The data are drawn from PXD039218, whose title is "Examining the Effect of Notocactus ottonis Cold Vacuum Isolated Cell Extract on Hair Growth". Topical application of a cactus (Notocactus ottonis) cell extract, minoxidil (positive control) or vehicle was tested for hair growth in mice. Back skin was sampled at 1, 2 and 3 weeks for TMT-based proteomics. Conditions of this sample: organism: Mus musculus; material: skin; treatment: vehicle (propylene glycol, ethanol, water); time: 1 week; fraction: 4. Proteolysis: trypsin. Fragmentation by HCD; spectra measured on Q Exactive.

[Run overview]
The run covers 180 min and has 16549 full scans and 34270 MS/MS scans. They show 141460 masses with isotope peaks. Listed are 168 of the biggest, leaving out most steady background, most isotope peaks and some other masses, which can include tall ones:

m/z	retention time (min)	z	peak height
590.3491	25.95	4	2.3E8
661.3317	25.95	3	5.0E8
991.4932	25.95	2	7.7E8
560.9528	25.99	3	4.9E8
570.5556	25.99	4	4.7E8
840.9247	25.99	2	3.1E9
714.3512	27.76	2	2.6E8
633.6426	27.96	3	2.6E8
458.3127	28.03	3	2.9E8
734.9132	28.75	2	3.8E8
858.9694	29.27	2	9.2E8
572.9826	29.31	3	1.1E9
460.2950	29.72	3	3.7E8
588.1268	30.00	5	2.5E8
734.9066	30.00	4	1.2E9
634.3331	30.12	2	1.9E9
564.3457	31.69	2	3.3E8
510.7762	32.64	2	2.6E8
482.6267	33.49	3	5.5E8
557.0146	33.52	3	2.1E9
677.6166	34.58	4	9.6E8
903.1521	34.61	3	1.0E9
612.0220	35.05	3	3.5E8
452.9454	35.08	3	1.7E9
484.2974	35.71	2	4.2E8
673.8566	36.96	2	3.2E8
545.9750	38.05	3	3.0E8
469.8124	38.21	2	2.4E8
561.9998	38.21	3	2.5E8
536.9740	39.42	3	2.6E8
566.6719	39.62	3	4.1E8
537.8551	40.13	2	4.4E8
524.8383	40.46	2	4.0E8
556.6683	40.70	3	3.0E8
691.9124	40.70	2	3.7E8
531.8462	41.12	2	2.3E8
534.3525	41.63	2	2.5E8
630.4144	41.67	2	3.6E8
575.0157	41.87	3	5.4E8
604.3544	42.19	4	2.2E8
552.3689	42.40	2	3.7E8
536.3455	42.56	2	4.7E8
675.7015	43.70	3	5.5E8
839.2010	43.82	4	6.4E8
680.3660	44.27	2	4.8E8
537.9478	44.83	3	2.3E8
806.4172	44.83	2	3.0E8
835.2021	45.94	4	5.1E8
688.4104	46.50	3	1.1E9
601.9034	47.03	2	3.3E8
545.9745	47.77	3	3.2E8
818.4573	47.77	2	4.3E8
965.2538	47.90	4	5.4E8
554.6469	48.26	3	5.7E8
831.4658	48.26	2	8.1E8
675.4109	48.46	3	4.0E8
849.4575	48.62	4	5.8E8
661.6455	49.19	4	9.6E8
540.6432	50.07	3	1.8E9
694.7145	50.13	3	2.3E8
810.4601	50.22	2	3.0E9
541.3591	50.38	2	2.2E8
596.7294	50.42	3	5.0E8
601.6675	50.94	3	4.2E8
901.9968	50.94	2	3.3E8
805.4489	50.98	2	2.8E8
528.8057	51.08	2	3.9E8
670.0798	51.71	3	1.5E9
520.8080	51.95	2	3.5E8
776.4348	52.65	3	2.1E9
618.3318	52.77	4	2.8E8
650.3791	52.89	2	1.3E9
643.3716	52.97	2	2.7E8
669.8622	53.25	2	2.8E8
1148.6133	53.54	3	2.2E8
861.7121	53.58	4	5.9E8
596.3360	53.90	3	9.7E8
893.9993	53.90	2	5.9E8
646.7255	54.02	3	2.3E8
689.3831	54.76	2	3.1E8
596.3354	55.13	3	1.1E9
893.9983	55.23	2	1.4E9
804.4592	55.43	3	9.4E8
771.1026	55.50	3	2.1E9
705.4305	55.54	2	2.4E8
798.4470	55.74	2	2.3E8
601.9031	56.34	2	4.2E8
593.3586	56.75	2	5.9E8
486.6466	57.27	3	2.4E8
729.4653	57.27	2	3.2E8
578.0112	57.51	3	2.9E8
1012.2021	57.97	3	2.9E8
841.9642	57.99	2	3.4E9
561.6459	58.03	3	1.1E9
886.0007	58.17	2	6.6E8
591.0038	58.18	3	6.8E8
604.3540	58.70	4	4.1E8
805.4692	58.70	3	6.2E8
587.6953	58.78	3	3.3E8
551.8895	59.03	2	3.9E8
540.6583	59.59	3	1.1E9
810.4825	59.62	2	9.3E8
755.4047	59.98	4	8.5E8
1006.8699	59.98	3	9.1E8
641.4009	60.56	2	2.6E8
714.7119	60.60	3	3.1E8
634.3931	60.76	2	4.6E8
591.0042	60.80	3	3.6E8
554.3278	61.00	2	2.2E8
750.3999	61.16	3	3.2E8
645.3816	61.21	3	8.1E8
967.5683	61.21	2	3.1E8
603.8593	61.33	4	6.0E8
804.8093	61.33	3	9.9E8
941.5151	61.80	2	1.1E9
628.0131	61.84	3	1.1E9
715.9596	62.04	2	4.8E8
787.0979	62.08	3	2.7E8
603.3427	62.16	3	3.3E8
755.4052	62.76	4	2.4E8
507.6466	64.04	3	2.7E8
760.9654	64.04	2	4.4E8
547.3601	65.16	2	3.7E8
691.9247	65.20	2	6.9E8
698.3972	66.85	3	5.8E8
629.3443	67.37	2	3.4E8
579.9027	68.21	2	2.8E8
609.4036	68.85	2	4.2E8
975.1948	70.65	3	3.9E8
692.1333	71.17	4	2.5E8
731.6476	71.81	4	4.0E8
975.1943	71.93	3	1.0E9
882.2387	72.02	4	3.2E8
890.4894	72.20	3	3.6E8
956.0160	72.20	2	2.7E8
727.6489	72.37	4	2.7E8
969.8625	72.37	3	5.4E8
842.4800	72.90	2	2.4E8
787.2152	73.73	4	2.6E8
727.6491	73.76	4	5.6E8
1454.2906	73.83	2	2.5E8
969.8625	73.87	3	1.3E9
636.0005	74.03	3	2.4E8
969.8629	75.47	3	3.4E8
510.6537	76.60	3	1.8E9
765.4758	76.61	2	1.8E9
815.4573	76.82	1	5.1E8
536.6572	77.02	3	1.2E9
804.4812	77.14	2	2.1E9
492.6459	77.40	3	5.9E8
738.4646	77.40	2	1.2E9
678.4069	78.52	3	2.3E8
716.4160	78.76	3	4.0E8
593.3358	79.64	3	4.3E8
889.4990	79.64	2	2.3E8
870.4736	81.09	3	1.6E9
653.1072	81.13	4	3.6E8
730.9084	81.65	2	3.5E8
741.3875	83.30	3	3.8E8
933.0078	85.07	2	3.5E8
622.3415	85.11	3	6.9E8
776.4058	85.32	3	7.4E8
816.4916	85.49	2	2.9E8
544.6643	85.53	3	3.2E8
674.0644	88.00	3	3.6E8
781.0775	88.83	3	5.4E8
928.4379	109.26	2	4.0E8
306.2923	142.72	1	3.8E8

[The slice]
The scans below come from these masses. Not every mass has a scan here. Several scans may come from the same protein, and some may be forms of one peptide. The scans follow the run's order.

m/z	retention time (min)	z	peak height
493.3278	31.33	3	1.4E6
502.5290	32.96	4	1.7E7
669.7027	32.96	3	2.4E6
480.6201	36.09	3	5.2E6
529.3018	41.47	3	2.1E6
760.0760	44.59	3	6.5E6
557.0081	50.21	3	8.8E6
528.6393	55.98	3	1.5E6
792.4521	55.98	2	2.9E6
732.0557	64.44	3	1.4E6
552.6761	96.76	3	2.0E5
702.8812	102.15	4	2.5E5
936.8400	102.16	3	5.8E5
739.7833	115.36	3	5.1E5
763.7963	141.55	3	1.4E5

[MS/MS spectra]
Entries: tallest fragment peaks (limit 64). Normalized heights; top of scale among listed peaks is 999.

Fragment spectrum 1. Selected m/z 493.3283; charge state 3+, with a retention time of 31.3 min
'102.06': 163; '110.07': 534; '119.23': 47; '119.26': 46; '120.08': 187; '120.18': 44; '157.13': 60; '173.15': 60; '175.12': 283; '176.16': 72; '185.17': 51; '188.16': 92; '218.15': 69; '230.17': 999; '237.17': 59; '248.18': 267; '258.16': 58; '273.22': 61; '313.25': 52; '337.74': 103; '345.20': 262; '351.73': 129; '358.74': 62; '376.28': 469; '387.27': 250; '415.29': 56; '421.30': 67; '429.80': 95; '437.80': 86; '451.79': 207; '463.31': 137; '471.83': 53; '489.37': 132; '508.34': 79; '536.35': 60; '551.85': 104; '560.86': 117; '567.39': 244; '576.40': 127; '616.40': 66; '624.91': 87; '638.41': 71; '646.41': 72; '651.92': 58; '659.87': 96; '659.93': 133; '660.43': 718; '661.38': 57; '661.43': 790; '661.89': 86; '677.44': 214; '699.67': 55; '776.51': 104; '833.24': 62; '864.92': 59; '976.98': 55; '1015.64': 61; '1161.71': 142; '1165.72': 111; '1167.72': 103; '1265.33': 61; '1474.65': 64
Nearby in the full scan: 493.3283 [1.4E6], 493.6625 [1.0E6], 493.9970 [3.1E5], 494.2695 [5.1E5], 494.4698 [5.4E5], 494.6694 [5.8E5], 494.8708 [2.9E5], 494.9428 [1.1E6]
Identified fragments: 376.28 y1 +K[TMT6plex], 463.31 y2 +S, 576.40 y3 +L, 677.44 y4 +T, 776.51 y5 +V, 567.39 y6++ +K[TMT6plex], 345.20 b1 +[TMT6plex]-D, 351.73 b2++ +K[TMT6plex], 451.79 b4++ +VT, 508.34 b5++ +L, 551.85 b6++ +S, 230.17 intact tag
Proposed peptide: [TMT6plex]-DK[TMT6plex]VTLSK[TMT6plex]
How sure: confident

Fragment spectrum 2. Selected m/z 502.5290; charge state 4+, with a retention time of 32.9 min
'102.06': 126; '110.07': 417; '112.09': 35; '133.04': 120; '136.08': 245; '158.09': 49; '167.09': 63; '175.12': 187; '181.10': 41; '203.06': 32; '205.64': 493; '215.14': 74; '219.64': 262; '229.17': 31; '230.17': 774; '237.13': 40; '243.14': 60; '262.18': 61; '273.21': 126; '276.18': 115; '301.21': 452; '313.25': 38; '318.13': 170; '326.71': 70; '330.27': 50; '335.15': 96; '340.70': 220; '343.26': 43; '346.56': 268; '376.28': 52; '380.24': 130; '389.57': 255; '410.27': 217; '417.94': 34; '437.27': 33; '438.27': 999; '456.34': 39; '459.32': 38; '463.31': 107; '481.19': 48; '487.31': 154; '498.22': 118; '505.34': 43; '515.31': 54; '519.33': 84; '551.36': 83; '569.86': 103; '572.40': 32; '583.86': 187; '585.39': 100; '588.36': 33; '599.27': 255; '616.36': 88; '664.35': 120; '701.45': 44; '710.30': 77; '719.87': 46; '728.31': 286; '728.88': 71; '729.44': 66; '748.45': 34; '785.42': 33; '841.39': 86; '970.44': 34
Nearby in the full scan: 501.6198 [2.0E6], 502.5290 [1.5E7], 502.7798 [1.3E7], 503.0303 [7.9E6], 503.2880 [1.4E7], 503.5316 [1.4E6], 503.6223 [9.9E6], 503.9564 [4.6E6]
Identified fragments: 175.12 y1 +R, 335.15 y2 +C[Carbamidomethyl], 498.22 y3 +Y, 599.27 y4 +T, 728.31 y5 +E, 841.39 y6 +I, 970.44 y7 +E, 664.35 y8++ +K[TMT6plex], 728.88 y9++ +E, 785.42 y10++ +L, 301.21 b1 +[TMT6plex]-A, 438.27 b2 +H, 219.64 b2++, 551.36 b3 +L, 276.18 b3++, 340.70 b4++ +E, 519.33 b5++ +K[TMT6plex], 346.56 b5+++, 583.86 b6++ +E, 389.57 b6+++, 158.09 y1-NH3, 318.13 y2-NH3, 481.19 y3-NH3, 710.30 y5-H2O, 719.87 y9-H2O++, 273.21 a1, 410.27 a2, 215.14 int(LE-CO), 243.14 int(LE), 459.32 int(EK[TMT6plex]-CO), 487.31 int(EK[TMT6plex]), 616.36 int(EK[TMT6plex]E), 729.44 int(LEK[TMT6plex]E), 102.06 Imm-E, 110.07 Imm-H, 112.09 Imm-R-NH3, 133.04 Imm-C(cam), 136.08 Imm-Y, 230.17 intact tag
Proposed peptide: [TMT6plex]-AHLEK[TMT6plex]EIETYC[Carbamidomethyl]R
How sure: confident

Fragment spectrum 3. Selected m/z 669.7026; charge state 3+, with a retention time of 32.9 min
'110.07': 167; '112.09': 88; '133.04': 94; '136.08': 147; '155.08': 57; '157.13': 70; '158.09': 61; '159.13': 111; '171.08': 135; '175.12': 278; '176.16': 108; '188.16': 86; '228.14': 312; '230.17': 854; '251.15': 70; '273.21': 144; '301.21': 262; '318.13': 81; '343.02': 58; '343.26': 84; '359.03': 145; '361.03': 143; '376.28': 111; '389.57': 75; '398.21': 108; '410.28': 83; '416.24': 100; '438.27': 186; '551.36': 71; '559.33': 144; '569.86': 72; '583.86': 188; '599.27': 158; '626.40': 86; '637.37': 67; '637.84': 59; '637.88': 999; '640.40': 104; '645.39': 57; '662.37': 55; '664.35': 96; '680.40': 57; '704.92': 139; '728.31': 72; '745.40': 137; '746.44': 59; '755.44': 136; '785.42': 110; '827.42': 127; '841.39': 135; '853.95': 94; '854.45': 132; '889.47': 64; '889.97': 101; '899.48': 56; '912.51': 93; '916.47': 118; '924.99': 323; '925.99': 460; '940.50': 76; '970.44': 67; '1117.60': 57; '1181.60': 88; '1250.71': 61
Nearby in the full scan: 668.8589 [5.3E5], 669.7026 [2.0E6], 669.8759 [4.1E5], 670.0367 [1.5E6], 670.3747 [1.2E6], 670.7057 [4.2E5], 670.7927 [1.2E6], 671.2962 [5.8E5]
Same neutral mass as scan 2, in a different charge state and at about the same time. The peaks in common include scan 2's b6++, y1, y4, y5, y6, y7, y8++ and y10++.
Identified fragments: 175.12 y1 +R, 599.27 y4 +TYC[Carbamidomethyl], 728.31 y5 +E, 841.39 y6 +I, 970.44 y7 +E, 664.35 y8++ +K[TMT6plex], 785.42 y10++ +LE, 853.95 y11++ +H, 301.21 b1 +[TMT6plex]-A, 438.27 b2 +H, 551.36 b3 +L, 680.40 b4 +E, 583.86 b6++ +K[TMT6plex]E, 640.40 b7++ +I, 704.92 b8++ +E, 755.44 b9++ +T, 158.09 y1-NH3, 318.13 y2-NH3, 746.44 b9-H2O++, 273.21 a1, 410.28 a2, 110.07 Imm-H, 112.09 Imm-R-NH3, 133.04 Imm-C(cam), 136.08 Imm-Y, 230.17 intact tag, 854.45 y11++ isotope
Proposed peptide: [TMT6plex]-AHLEK[TMT6plex]EIETYC[Carbamidomethyl]R
How sure: confident

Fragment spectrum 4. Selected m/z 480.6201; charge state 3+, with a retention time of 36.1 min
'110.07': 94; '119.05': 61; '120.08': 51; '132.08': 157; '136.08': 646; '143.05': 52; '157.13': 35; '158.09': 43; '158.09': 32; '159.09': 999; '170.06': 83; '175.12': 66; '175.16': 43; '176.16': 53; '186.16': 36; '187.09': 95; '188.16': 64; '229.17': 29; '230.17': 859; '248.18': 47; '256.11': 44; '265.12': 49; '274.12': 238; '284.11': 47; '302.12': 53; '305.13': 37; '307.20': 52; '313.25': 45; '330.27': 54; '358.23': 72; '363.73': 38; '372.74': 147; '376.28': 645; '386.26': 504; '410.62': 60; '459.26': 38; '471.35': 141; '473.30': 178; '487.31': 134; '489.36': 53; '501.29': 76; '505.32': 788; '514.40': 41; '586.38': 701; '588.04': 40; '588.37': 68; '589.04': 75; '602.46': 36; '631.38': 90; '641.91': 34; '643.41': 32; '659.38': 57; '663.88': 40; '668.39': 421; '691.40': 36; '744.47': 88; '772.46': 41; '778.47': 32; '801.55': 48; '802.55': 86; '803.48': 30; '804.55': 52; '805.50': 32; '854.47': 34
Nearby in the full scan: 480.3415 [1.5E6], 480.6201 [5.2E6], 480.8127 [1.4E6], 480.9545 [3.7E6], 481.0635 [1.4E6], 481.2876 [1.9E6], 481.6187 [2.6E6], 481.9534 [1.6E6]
Identified fragments: 376.28 y1 +K[TMT6plex], 505.32 y2 +E, 668.39 y3 +Y, 854.47 y4 +W, 663.88 y6++ +K[TMT6plex]D, 471.35 b2 +IK[TMT6plex], 586.38 b3 +D, 772.46 b4 +W, 487.31 y2-H2O, 459.26 b5-H2O++, 744.47 a4, 274.12 int(DW-CO), 302.12 int(DW), 473.30 int(K[TMT6plex]D), 659.38 int(K[TMT6plex]DW), 136.08 Imm-Y, 159.09 Imm-W, 230.17 intact tag
Proposed peptide: IK[TMT6plex]DWYEK[TMT6plex]
How sure: confident

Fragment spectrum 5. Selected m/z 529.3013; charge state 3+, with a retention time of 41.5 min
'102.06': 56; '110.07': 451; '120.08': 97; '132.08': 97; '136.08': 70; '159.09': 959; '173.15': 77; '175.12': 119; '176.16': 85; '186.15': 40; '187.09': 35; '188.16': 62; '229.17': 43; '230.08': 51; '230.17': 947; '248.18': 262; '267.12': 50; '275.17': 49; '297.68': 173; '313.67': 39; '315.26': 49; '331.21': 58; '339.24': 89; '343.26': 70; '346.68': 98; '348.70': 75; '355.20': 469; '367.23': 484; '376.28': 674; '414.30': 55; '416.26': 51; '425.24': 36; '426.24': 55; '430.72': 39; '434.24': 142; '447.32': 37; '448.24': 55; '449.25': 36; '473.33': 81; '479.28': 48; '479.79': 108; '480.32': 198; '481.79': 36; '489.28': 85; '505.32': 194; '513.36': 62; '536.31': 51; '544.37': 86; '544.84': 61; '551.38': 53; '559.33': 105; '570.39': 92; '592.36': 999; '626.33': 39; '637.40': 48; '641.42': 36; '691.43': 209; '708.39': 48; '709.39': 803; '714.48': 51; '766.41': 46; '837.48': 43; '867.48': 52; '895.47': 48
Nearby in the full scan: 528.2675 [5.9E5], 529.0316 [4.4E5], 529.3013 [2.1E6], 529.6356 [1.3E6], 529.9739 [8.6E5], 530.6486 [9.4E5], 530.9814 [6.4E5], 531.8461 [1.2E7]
Identified fragments: 376.28 y1 +K[TMT6plex], 505.32 y2 +E, 592.36 y3 +S, 691.43 y4 +V, 367.23 b1 +[TMT6plex]-H, 480.32 b2 +I, 297.68 b3++ +N, 709.39 b4 +D, 355.20 b4++, 895.47 b5 +W, 448.24 b5++, 346.68 b4-NH3++, 339.24 a1, 867.48 a5, 230.08 int(ND), 102.06 Imm-E, 110.07 Imm-H, 159.09 Imm-W, 230.17 intact tag
Proposed peptide: [TMT6plex]-HINDWVSEK[TMT6plex]
How sure: confident

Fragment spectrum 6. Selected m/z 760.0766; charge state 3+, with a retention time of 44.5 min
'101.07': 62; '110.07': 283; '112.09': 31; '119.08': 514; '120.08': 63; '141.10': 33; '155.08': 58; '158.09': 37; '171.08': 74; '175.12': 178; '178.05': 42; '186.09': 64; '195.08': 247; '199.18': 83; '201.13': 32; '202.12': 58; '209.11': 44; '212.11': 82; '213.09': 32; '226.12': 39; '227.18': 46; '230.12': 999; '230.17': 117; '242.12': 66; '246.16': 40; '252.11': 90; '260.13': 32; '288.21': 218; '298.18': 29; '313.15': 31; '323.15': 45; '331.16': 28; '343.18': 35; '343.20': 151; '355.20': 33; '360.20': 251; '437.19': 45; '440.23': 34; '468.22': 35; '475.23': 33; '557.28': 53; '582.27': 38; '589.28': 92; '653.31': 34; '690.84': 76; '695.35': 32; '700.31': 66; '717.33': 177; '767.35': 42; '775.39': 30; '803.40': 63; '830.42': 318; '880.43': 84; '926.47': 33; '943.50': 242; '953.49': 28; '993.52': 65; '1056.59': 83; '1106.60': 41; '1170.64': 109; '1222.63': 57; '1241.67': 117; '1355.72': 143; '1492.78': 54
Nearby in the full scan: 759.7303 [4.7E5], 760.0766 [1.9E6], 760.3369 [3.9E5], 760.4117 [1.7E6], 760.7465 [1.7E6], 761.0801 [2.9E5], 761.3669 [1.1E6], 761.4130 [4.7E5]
Identified fragments: 175.12 y1 +R, 246.16 y2 +A, 360.20 y3 +N, 475.23 y4 +D, 589.28 y5 +N, 717.33 y6 +Q, 830.42 y7 +L, 943.50 y8 +I, 1056.59 y9 +I, 1170.64 y10 +N, 1241.67 y11 +A, 1355.72 y12 +N, 1492.78 y13 +H, 230.12 b2 +TQ, 343.20 b3 +I, 1222.63 b12, 158.09 y1-NH3, 343.18 y3-NH3, 700.31 y6-NH3, 926.47 y8-NH3, 212.11 b2-H2O, 213.09 b2-NH3, 202.12 a2, 186.09 int(NA), 199.18 int(II-CO), 201.13 int(IS), 209.11 int(AH), 227.18 int(II), 242.12 int(SAT-H2O), 252.11 int(HN), 260.13 int(SAT), 323.15 int(AHN), 331.16 int(SATA), 437.19 int(HNAN), 101.07 Imm-Q, 110.07 Imm-H, 112.09 Imm-R-NH3
Proposed peptide: TQIISATAHNANIILQNDNAR
How sure: confident

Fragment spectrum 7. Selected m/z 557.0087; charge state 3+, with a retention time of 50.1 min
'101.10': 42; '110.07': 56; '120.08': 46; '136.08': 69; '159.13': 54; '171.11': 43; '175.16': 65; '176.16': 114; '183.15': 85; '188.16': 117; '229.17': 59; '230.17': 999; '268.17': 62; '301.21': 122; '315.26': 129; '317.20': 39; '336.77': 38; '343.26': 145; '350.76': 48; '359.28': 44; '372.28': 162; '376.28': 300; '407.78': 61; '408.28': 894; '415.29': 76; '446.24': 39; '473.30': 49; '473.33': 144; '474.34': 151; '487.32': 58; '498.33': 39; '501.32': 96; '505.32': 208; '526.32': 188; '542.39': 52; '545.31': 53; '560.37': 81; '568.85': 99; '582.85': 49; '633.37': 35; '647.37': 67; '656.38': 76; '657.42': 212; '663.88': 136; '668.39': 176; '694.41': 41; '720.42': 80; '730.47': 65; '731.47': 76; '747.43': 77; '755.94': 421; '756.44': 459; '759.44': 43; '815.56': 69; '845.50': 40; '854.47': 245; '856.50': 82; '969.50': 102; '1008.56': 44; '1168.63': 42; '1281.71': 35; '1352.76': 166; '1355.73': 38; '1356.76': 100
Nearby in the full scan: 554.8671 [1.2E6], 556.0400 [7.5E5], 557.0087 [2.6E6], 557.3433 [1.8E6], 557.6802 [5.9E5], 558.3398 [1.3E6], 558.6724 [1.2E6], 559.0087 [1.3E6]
Relative to scan 4, this peptide measures about 229.17 Da heavier. Recurring here: scan 4's y1, y2, y3, y4 and y6++. Shifted by that mass: scan 4's b3 to 815.56.
Identified fragments: 376.28 y1 +K[TMT6plex], 505.32 y2 +E, 668.39 y3 +Y, 854.47 y4 +W, 969.50 y5 +D, 663.88 y6++ +K[TMT6plex], 343.26 b1 +[TMT6plex]-I, 350.76 b2++ +K[TMT6plex], 815.56 b3 +D, 408.28 b3++, 501.32 b4++ +W, 582.85 b5++ +Y, 647.37 b6++ +E, 315.26 a1, 136.08 Imm-Y, 230.17 intact tag
Proposed peptide: [TMT6plex]-IK[TMT6plex]DWYEK[TMT6plex]
How sure: confident

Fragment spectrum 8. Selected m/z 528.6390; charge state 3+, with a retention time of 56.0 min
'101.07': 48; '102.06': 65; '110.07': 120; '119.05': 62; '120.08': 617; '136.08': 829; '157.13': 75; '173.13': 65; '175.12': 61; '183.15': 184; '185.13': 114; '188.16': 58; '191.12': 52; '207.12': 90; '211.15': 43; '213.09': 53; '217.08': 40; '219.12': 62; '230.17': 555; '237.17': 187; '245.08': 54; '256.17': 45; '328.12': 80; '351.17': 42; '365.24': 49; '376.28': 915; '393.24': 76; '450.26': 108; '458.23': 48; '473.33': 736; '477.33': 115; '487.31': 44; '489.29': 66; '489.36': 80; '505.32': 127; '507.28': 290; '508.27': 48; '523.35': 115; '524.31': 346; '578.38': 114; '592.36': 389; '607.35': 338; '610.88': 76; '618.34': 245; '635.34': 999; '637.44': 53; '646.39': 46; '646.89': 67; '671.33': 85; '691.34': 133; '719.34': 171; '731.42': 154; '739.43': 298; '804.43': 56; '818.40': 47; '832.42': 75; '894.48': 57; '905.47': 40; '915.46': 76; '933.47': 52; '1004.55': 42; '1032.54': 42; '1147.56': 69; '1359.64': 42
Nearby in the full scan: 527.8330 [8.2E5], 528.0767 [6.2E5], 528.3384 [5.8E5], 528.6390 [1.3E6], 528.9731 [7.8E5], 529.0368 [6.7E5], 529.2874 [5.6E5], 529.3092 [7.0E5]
Identified fragments: 376.28 y1 +K[TMT6plex], 505.32 y2 +E, 592.36 y3 +S, 739.43 y4 +F, 393.24 b1 +[TMT6plex]-Y, 450.26 b2 +G, 507.28 b3 +G, 635.34 b4 +Q, 487.31 y2-H2O, 365.24 a1, 607.35 a4, 183.15 int(PL-CO), 211.15 int(PL), 217.08 int(SE), 101.07 Imm-Q, 102.06 Imm-E, 120.08 Imm-F, 136.08 Imm-Y, 230.17 intact tag
Proposed peptide: [TMT6plex]-YGGQPLFSEK[TMT6plex]
How sure: confident

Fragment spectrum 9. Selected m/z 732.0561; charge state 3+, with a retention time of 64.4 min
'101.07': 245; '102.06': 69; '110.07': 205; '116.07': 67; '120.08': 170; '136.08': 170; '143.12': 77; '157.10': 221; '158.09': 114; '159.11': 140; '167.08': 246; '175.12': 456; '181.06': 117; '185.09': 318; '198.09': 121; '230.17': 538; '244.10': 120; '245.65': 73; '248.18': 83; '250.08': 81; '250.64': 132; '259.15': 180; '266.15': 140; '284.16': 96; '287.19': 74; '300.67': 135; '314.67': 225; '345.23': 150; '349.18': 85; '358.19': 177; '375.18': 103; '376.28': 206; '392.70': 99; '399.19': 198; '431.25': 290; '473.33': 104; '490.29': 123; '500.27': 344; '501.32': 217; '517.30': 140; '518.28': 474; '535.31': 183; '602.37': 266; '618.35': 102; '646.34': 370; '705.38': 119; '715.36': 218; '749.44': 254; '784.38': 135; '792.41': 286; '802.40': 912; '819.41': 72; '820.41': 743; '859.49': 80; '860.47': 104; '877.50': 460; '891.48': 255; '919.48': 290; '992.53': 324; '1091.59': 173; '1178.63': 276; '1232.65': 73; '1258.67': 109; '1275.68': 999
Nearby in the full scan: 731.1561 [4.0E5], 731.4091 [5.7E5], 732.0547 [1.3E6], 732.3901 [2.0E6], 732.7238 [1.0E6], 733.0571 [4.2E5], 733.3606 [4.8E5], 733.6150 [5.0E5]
Identified fragments: 175.12 y1 +R, 345.23 y3 +GI, 501.32 y5 +GV, 602.37 y6 +T, 749.44 y7 +F, 877.50 y8 +Q, 992.53 y9 +D, 1091.59 y10 +V, 1178.63 y11 +S, 1275.68 y12 +P, 287.19 b1 +[TMT6plex]-G, 431.25 b3 +SG, 518.28 b4 +S, 646.34 b5 +Q, 820.41 b7 +SS, 919.48 b8 +V, 158.09 y1-NH3, 859.49 y8-H2O, 860.47 y8-NH3, 500.27 b4-H2O, 715.36 b6-H2O, 802.40 b7-H2O, 490.29 a4, 618.35 a5, 792.41 a7, 891.48 a8, 157.10 int(GV), 167.08 int(PS-H2O), 185.09 int(PS), 244.10 int(DQ), 266.15 int(SVP-H2O), 284.16 int(SVP), 399.19 int(PSVD), 101.07 Imm-Q, 120.08 Imm-F, 230.17 intact tag
Proposed peptide: [TMT6plex]-GSGSQSSVPSVDQFTGVGIR
How sure: confident

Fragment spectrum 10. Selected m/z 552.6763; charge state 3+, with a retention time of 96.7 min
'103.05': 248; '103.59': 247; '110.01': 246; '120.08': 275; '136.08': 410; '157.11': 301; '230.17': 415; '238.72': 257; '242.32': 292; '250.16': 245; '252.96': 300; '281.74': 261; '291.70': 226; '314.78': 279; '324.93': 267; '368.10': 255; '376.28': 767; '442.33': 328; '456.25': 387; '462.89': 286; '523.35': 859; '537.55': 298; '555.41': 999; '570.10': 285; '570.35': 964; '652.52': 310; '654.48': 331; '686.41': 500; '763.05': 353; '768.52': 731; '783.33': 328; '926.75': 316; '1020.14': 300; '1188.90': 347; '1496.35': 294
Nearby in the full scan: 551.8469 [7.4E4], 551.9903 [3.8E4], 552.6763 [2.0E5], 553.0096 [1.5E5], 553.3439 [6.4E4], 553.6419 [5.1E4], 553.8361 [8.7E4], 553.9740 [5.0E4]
Identified fragments: 376.28 y1 +K[TMT6plex], 523.35 y2 +F, 686.41 y3 +Y, 442.33 b2 +[TMT6plex]-LV, 555.41 b3 +L, 654.48 b4 +V, 768.52 b5 +N, 120.08 Imm-F, 136.08 Imm-Y, 230.17 intact tag
Proposed peptide: [TMT6plex]-LVLVNAMYFK[TMT6plex]
How sure: confident

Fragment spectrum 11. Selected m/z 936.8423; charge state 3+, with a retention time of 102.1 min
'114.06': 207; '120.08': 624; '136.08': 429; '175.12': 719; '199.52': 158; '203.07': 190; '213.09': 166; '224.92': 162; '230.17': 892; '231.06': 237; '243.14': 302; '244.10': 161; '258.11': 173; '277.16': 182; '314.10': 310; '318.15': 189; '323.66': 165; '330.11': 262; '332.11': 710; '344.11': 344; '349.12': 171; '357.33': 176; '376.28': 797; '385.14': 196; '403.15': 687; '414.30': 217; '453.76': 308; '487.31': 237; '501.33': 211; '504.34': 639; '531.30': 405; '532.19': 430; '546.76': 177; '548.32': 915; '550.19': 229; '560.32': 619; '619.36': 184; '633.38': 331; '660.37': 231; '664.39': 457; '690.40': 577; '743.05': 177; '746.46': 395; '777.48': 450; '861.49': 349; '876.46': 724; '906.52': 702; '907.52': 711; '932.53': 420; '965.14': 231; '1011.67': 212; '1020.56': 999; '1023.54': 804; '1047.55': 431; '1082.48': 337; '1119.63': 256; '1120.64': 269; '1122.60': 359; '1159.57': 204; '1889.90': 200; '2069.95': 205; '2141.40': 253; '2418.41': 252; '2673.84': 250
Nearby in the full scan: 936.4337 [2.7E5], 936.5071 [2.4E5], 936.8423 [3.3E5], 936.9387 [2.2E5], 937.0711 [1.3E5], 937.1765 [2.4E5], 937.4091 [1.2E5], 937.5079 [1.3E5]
Identified fragments: 376.28 y1 +K[TMT6plex], 504.34 y2 +Q, 633.38 y3 +E, 746.46 y4 +L, 861.49 y5 +D, 932.53 y6 +A, 1047.55 y7 +N[Deamidated], 414.30 b2 +[TMT6plex]-LA, 501.33 b3 +S, 664.39 b4 +Y, 777.48 b5 +L, 906.52 b6 +E, 1020.56 b7 +N, 1119.63 b8 +V, 487.31 y2-NH3, 258.11 int(AN[Deamidated]A), 136.08 Imm-Y, 230.17 intact tag, 907.52 b6 isotope
Proposed peptide: [TMT6plex]-LASYLENVQALEEAN[Deamidated]ADLEQK[TMT6plex] via the M+1 peak
How sure: leaning
Runners-up: [TMT6plex]-LASYLENVQALEEANADLEQK[TMT6plex] via the M+2 peak [doubtful]

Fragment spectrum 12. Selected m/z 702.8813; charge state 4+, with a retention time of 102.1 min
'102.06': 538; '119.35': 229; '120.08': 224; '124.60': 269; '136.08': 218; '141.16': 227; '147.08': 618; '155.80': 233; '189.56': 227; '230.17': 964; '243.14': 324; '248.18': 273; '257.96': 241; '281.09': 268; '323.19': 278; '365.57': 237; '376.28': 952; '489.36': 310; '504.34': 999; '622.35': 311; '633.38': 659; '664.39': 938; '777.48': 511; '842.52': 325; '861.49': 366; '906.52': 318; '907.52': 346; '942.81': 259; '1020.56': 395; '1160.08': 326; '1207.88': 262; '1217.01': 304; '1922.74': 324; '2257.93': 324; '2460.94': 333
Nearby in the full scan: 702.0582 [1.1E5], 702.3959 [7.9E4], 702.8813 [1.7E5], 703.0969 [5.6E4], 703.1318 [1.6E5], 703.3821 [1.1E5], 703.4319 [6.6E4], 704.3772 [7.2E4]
Identified fragments: 376.28 y1 +K[TMT6plex], 504.34 y2 +Q, 633.38 y3 +E, 664.39 b4, 777.48 b5 +L, 906.52 b6 +E, 1020.56 b7 +N, 102.06 Imm-E, 136.08 Imm-Y, 230.17 intact tag, 907.52 b6 isotope
Proposed peptide: [TMT6plex]-LASYLENVQALEEAN[Deamidated]ADLEQK[TMT6plex] via the M+1 peak
How sure: tentative
Runners-up: [TMT6plex]-LASYLENVQ[Deamidated]ALEEANADLEQK[TMT6plex] via the M+1 peak [doubtful]; [TMT6plex]-LASYLENVQALEEANADLEQK[TMT6plex] via the M+2 peak [doubtful]

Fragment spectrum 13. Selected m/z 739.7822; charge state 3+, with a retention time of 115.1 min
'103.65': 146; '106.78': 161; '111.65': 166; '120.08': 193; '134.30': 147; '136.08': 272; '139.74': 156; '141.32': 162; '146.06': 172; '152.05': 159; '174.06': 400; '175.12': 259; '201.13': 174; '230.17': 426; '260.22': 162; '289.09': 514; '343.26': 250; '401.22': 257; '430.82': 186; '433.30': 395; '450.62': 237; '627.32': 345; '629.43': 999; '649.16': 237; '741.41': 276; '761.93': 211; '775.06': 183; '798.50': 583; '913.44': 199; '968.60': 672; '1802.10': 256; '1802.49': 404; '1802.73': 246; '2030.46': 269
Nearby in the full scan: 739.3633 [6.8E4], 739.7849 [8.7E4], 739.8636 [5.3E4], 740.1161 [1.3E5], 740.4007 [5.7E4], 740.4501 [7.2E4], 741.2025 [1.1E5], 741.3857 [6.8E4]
Identified fragments: 433.30 y2 +GK[TMT6plex], 629.43 y4 +PV, 343.26 b1 +[TMT6plex]-I, 798.50 b6, 968.60 b8 +LG, 136.08 Imm-Y, 230.17 intact tag
Proposed peptide: [TMT6plex]-ILGLGDLGVYGMGIPVGK[TMT6plex]
How sure: leaning

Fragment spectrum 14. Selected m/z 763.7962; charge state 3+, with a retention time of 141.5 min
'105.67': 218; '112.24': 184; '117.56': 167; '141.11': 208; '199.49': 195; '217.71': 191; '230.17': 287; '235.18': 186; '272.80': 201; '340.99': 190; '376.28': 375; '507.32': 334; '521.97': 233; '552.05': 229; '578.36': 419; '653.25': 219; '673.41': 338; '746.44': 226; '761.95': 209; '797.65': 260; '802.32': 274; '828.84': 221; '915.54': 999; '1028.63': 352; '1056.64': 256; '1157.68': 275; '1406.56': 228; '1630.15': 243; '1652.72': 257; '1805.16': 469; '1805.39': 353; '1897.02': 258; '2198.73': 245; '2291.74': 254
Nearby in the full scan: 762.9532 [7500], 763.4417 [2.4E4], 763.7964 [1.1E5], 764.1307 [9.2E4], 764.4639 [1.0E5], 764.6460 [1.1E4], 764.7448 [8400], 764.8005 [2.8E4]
Identified fragments: 376.28 y1 +K[TMT6plex], 507.32 y2 +M, 578.36 y3 +A, 673.41 b4, 915.54 b6 +LE, 1028.63 b7 +I, 1157.68 b8 +E, 230.17 intact tag
Proposed peptide: [TMT6plex]-TLQTLEIELQSLLAMK[TMT6plex]
How sure: fairly confident

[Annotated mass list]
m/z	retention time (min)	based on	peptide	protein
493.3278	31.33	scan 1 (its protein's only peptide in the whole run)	[TMT6plex]-DK[TMT6plex]VTLSK[TMT6plex]	Ca6 (rests on one peptide)
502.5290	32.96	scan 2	[TMT6plex]-AHLEK[TMT6plex]EIETYC[Carbamidomethyl]R	Krt27 (or a close relative)
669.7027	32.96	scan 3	[TMT6plex]-AHLEK[TMT6plex]EIETYC[Carbamidomethyl]R	Krt27 (or a close relative)
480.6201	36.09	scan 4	IK[TMT6plex]DWYEK[TMT6plex]	Krt27 (or a close relative)
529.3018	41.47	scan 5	[TMT6plex]-HINDWVSEK[TMT6plex]	Serpinb8
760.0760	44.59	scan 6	TQIISATAHNANIILQNDNAR	Krt27 (or a close relative)
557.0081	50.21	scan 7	[TMT6plex]-IK[TMT6plex]DWYEK[TMT6plex]	Krt27 (or a close relative)
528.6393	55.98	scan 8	[TMT6plex]-YGGQPLFSEK[TMT6plex]	Hnrnpul2
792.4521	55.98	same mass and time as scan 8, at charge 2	[TMT6plex]-YGGQPLFSEK[TMT6plex]	Hnrnpul2
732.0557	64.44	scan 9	[TMT6plex]-GSGSQSSVPSVDQFTGVGIR	Smc3
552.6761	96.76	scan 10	[TMT6plex]-LVLVNAMYFK[TMT6plex]	Serpinb8
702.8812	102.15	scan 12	[TMT6plex]-LASYLENVQALEEAN[Deamidated]ADLEQK[TMT6plex] via the M+1 peak (uncertain)	Krt27 (or a close relative)
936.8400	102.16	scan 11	[TMT6plex]-LASYLENVQALEEAN[Deamidated]ADLEQK[TMT6plex] via the M+1 peak (uncertain)	Krt27 (or a close relative)
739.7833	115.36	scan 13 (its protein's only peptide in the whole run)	[TMT6plex]-ILGLGDLGVYGMGIPVGK[TMT6plex] (uncertain)	Me2, if the peptide is right (rests on one peptide)
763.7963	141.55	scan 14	[TMT6plex]-TLQTLEIELQSLLAMK[TMT6plex]	Krt27 (or a close relative)

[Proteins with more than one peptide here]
- Scans 2, 3, 4, 6, 7, 11, 12 and 14: 5 peptides of Keratin, type I cytoskeletal 27 (Krt27, Q9Z320, Mus musculus). These scans cover residues 85-112, 137-157, 300-315 and 369-380 of its 448 residues. 1 of the peptides could also come from a close relative.
- Scans 5 and 10: 2 peptides of Serpin B8 (Serpinb8, O08800, Mus musculus). These scans cover residues 131-139 and 159-168 of its 374 residues.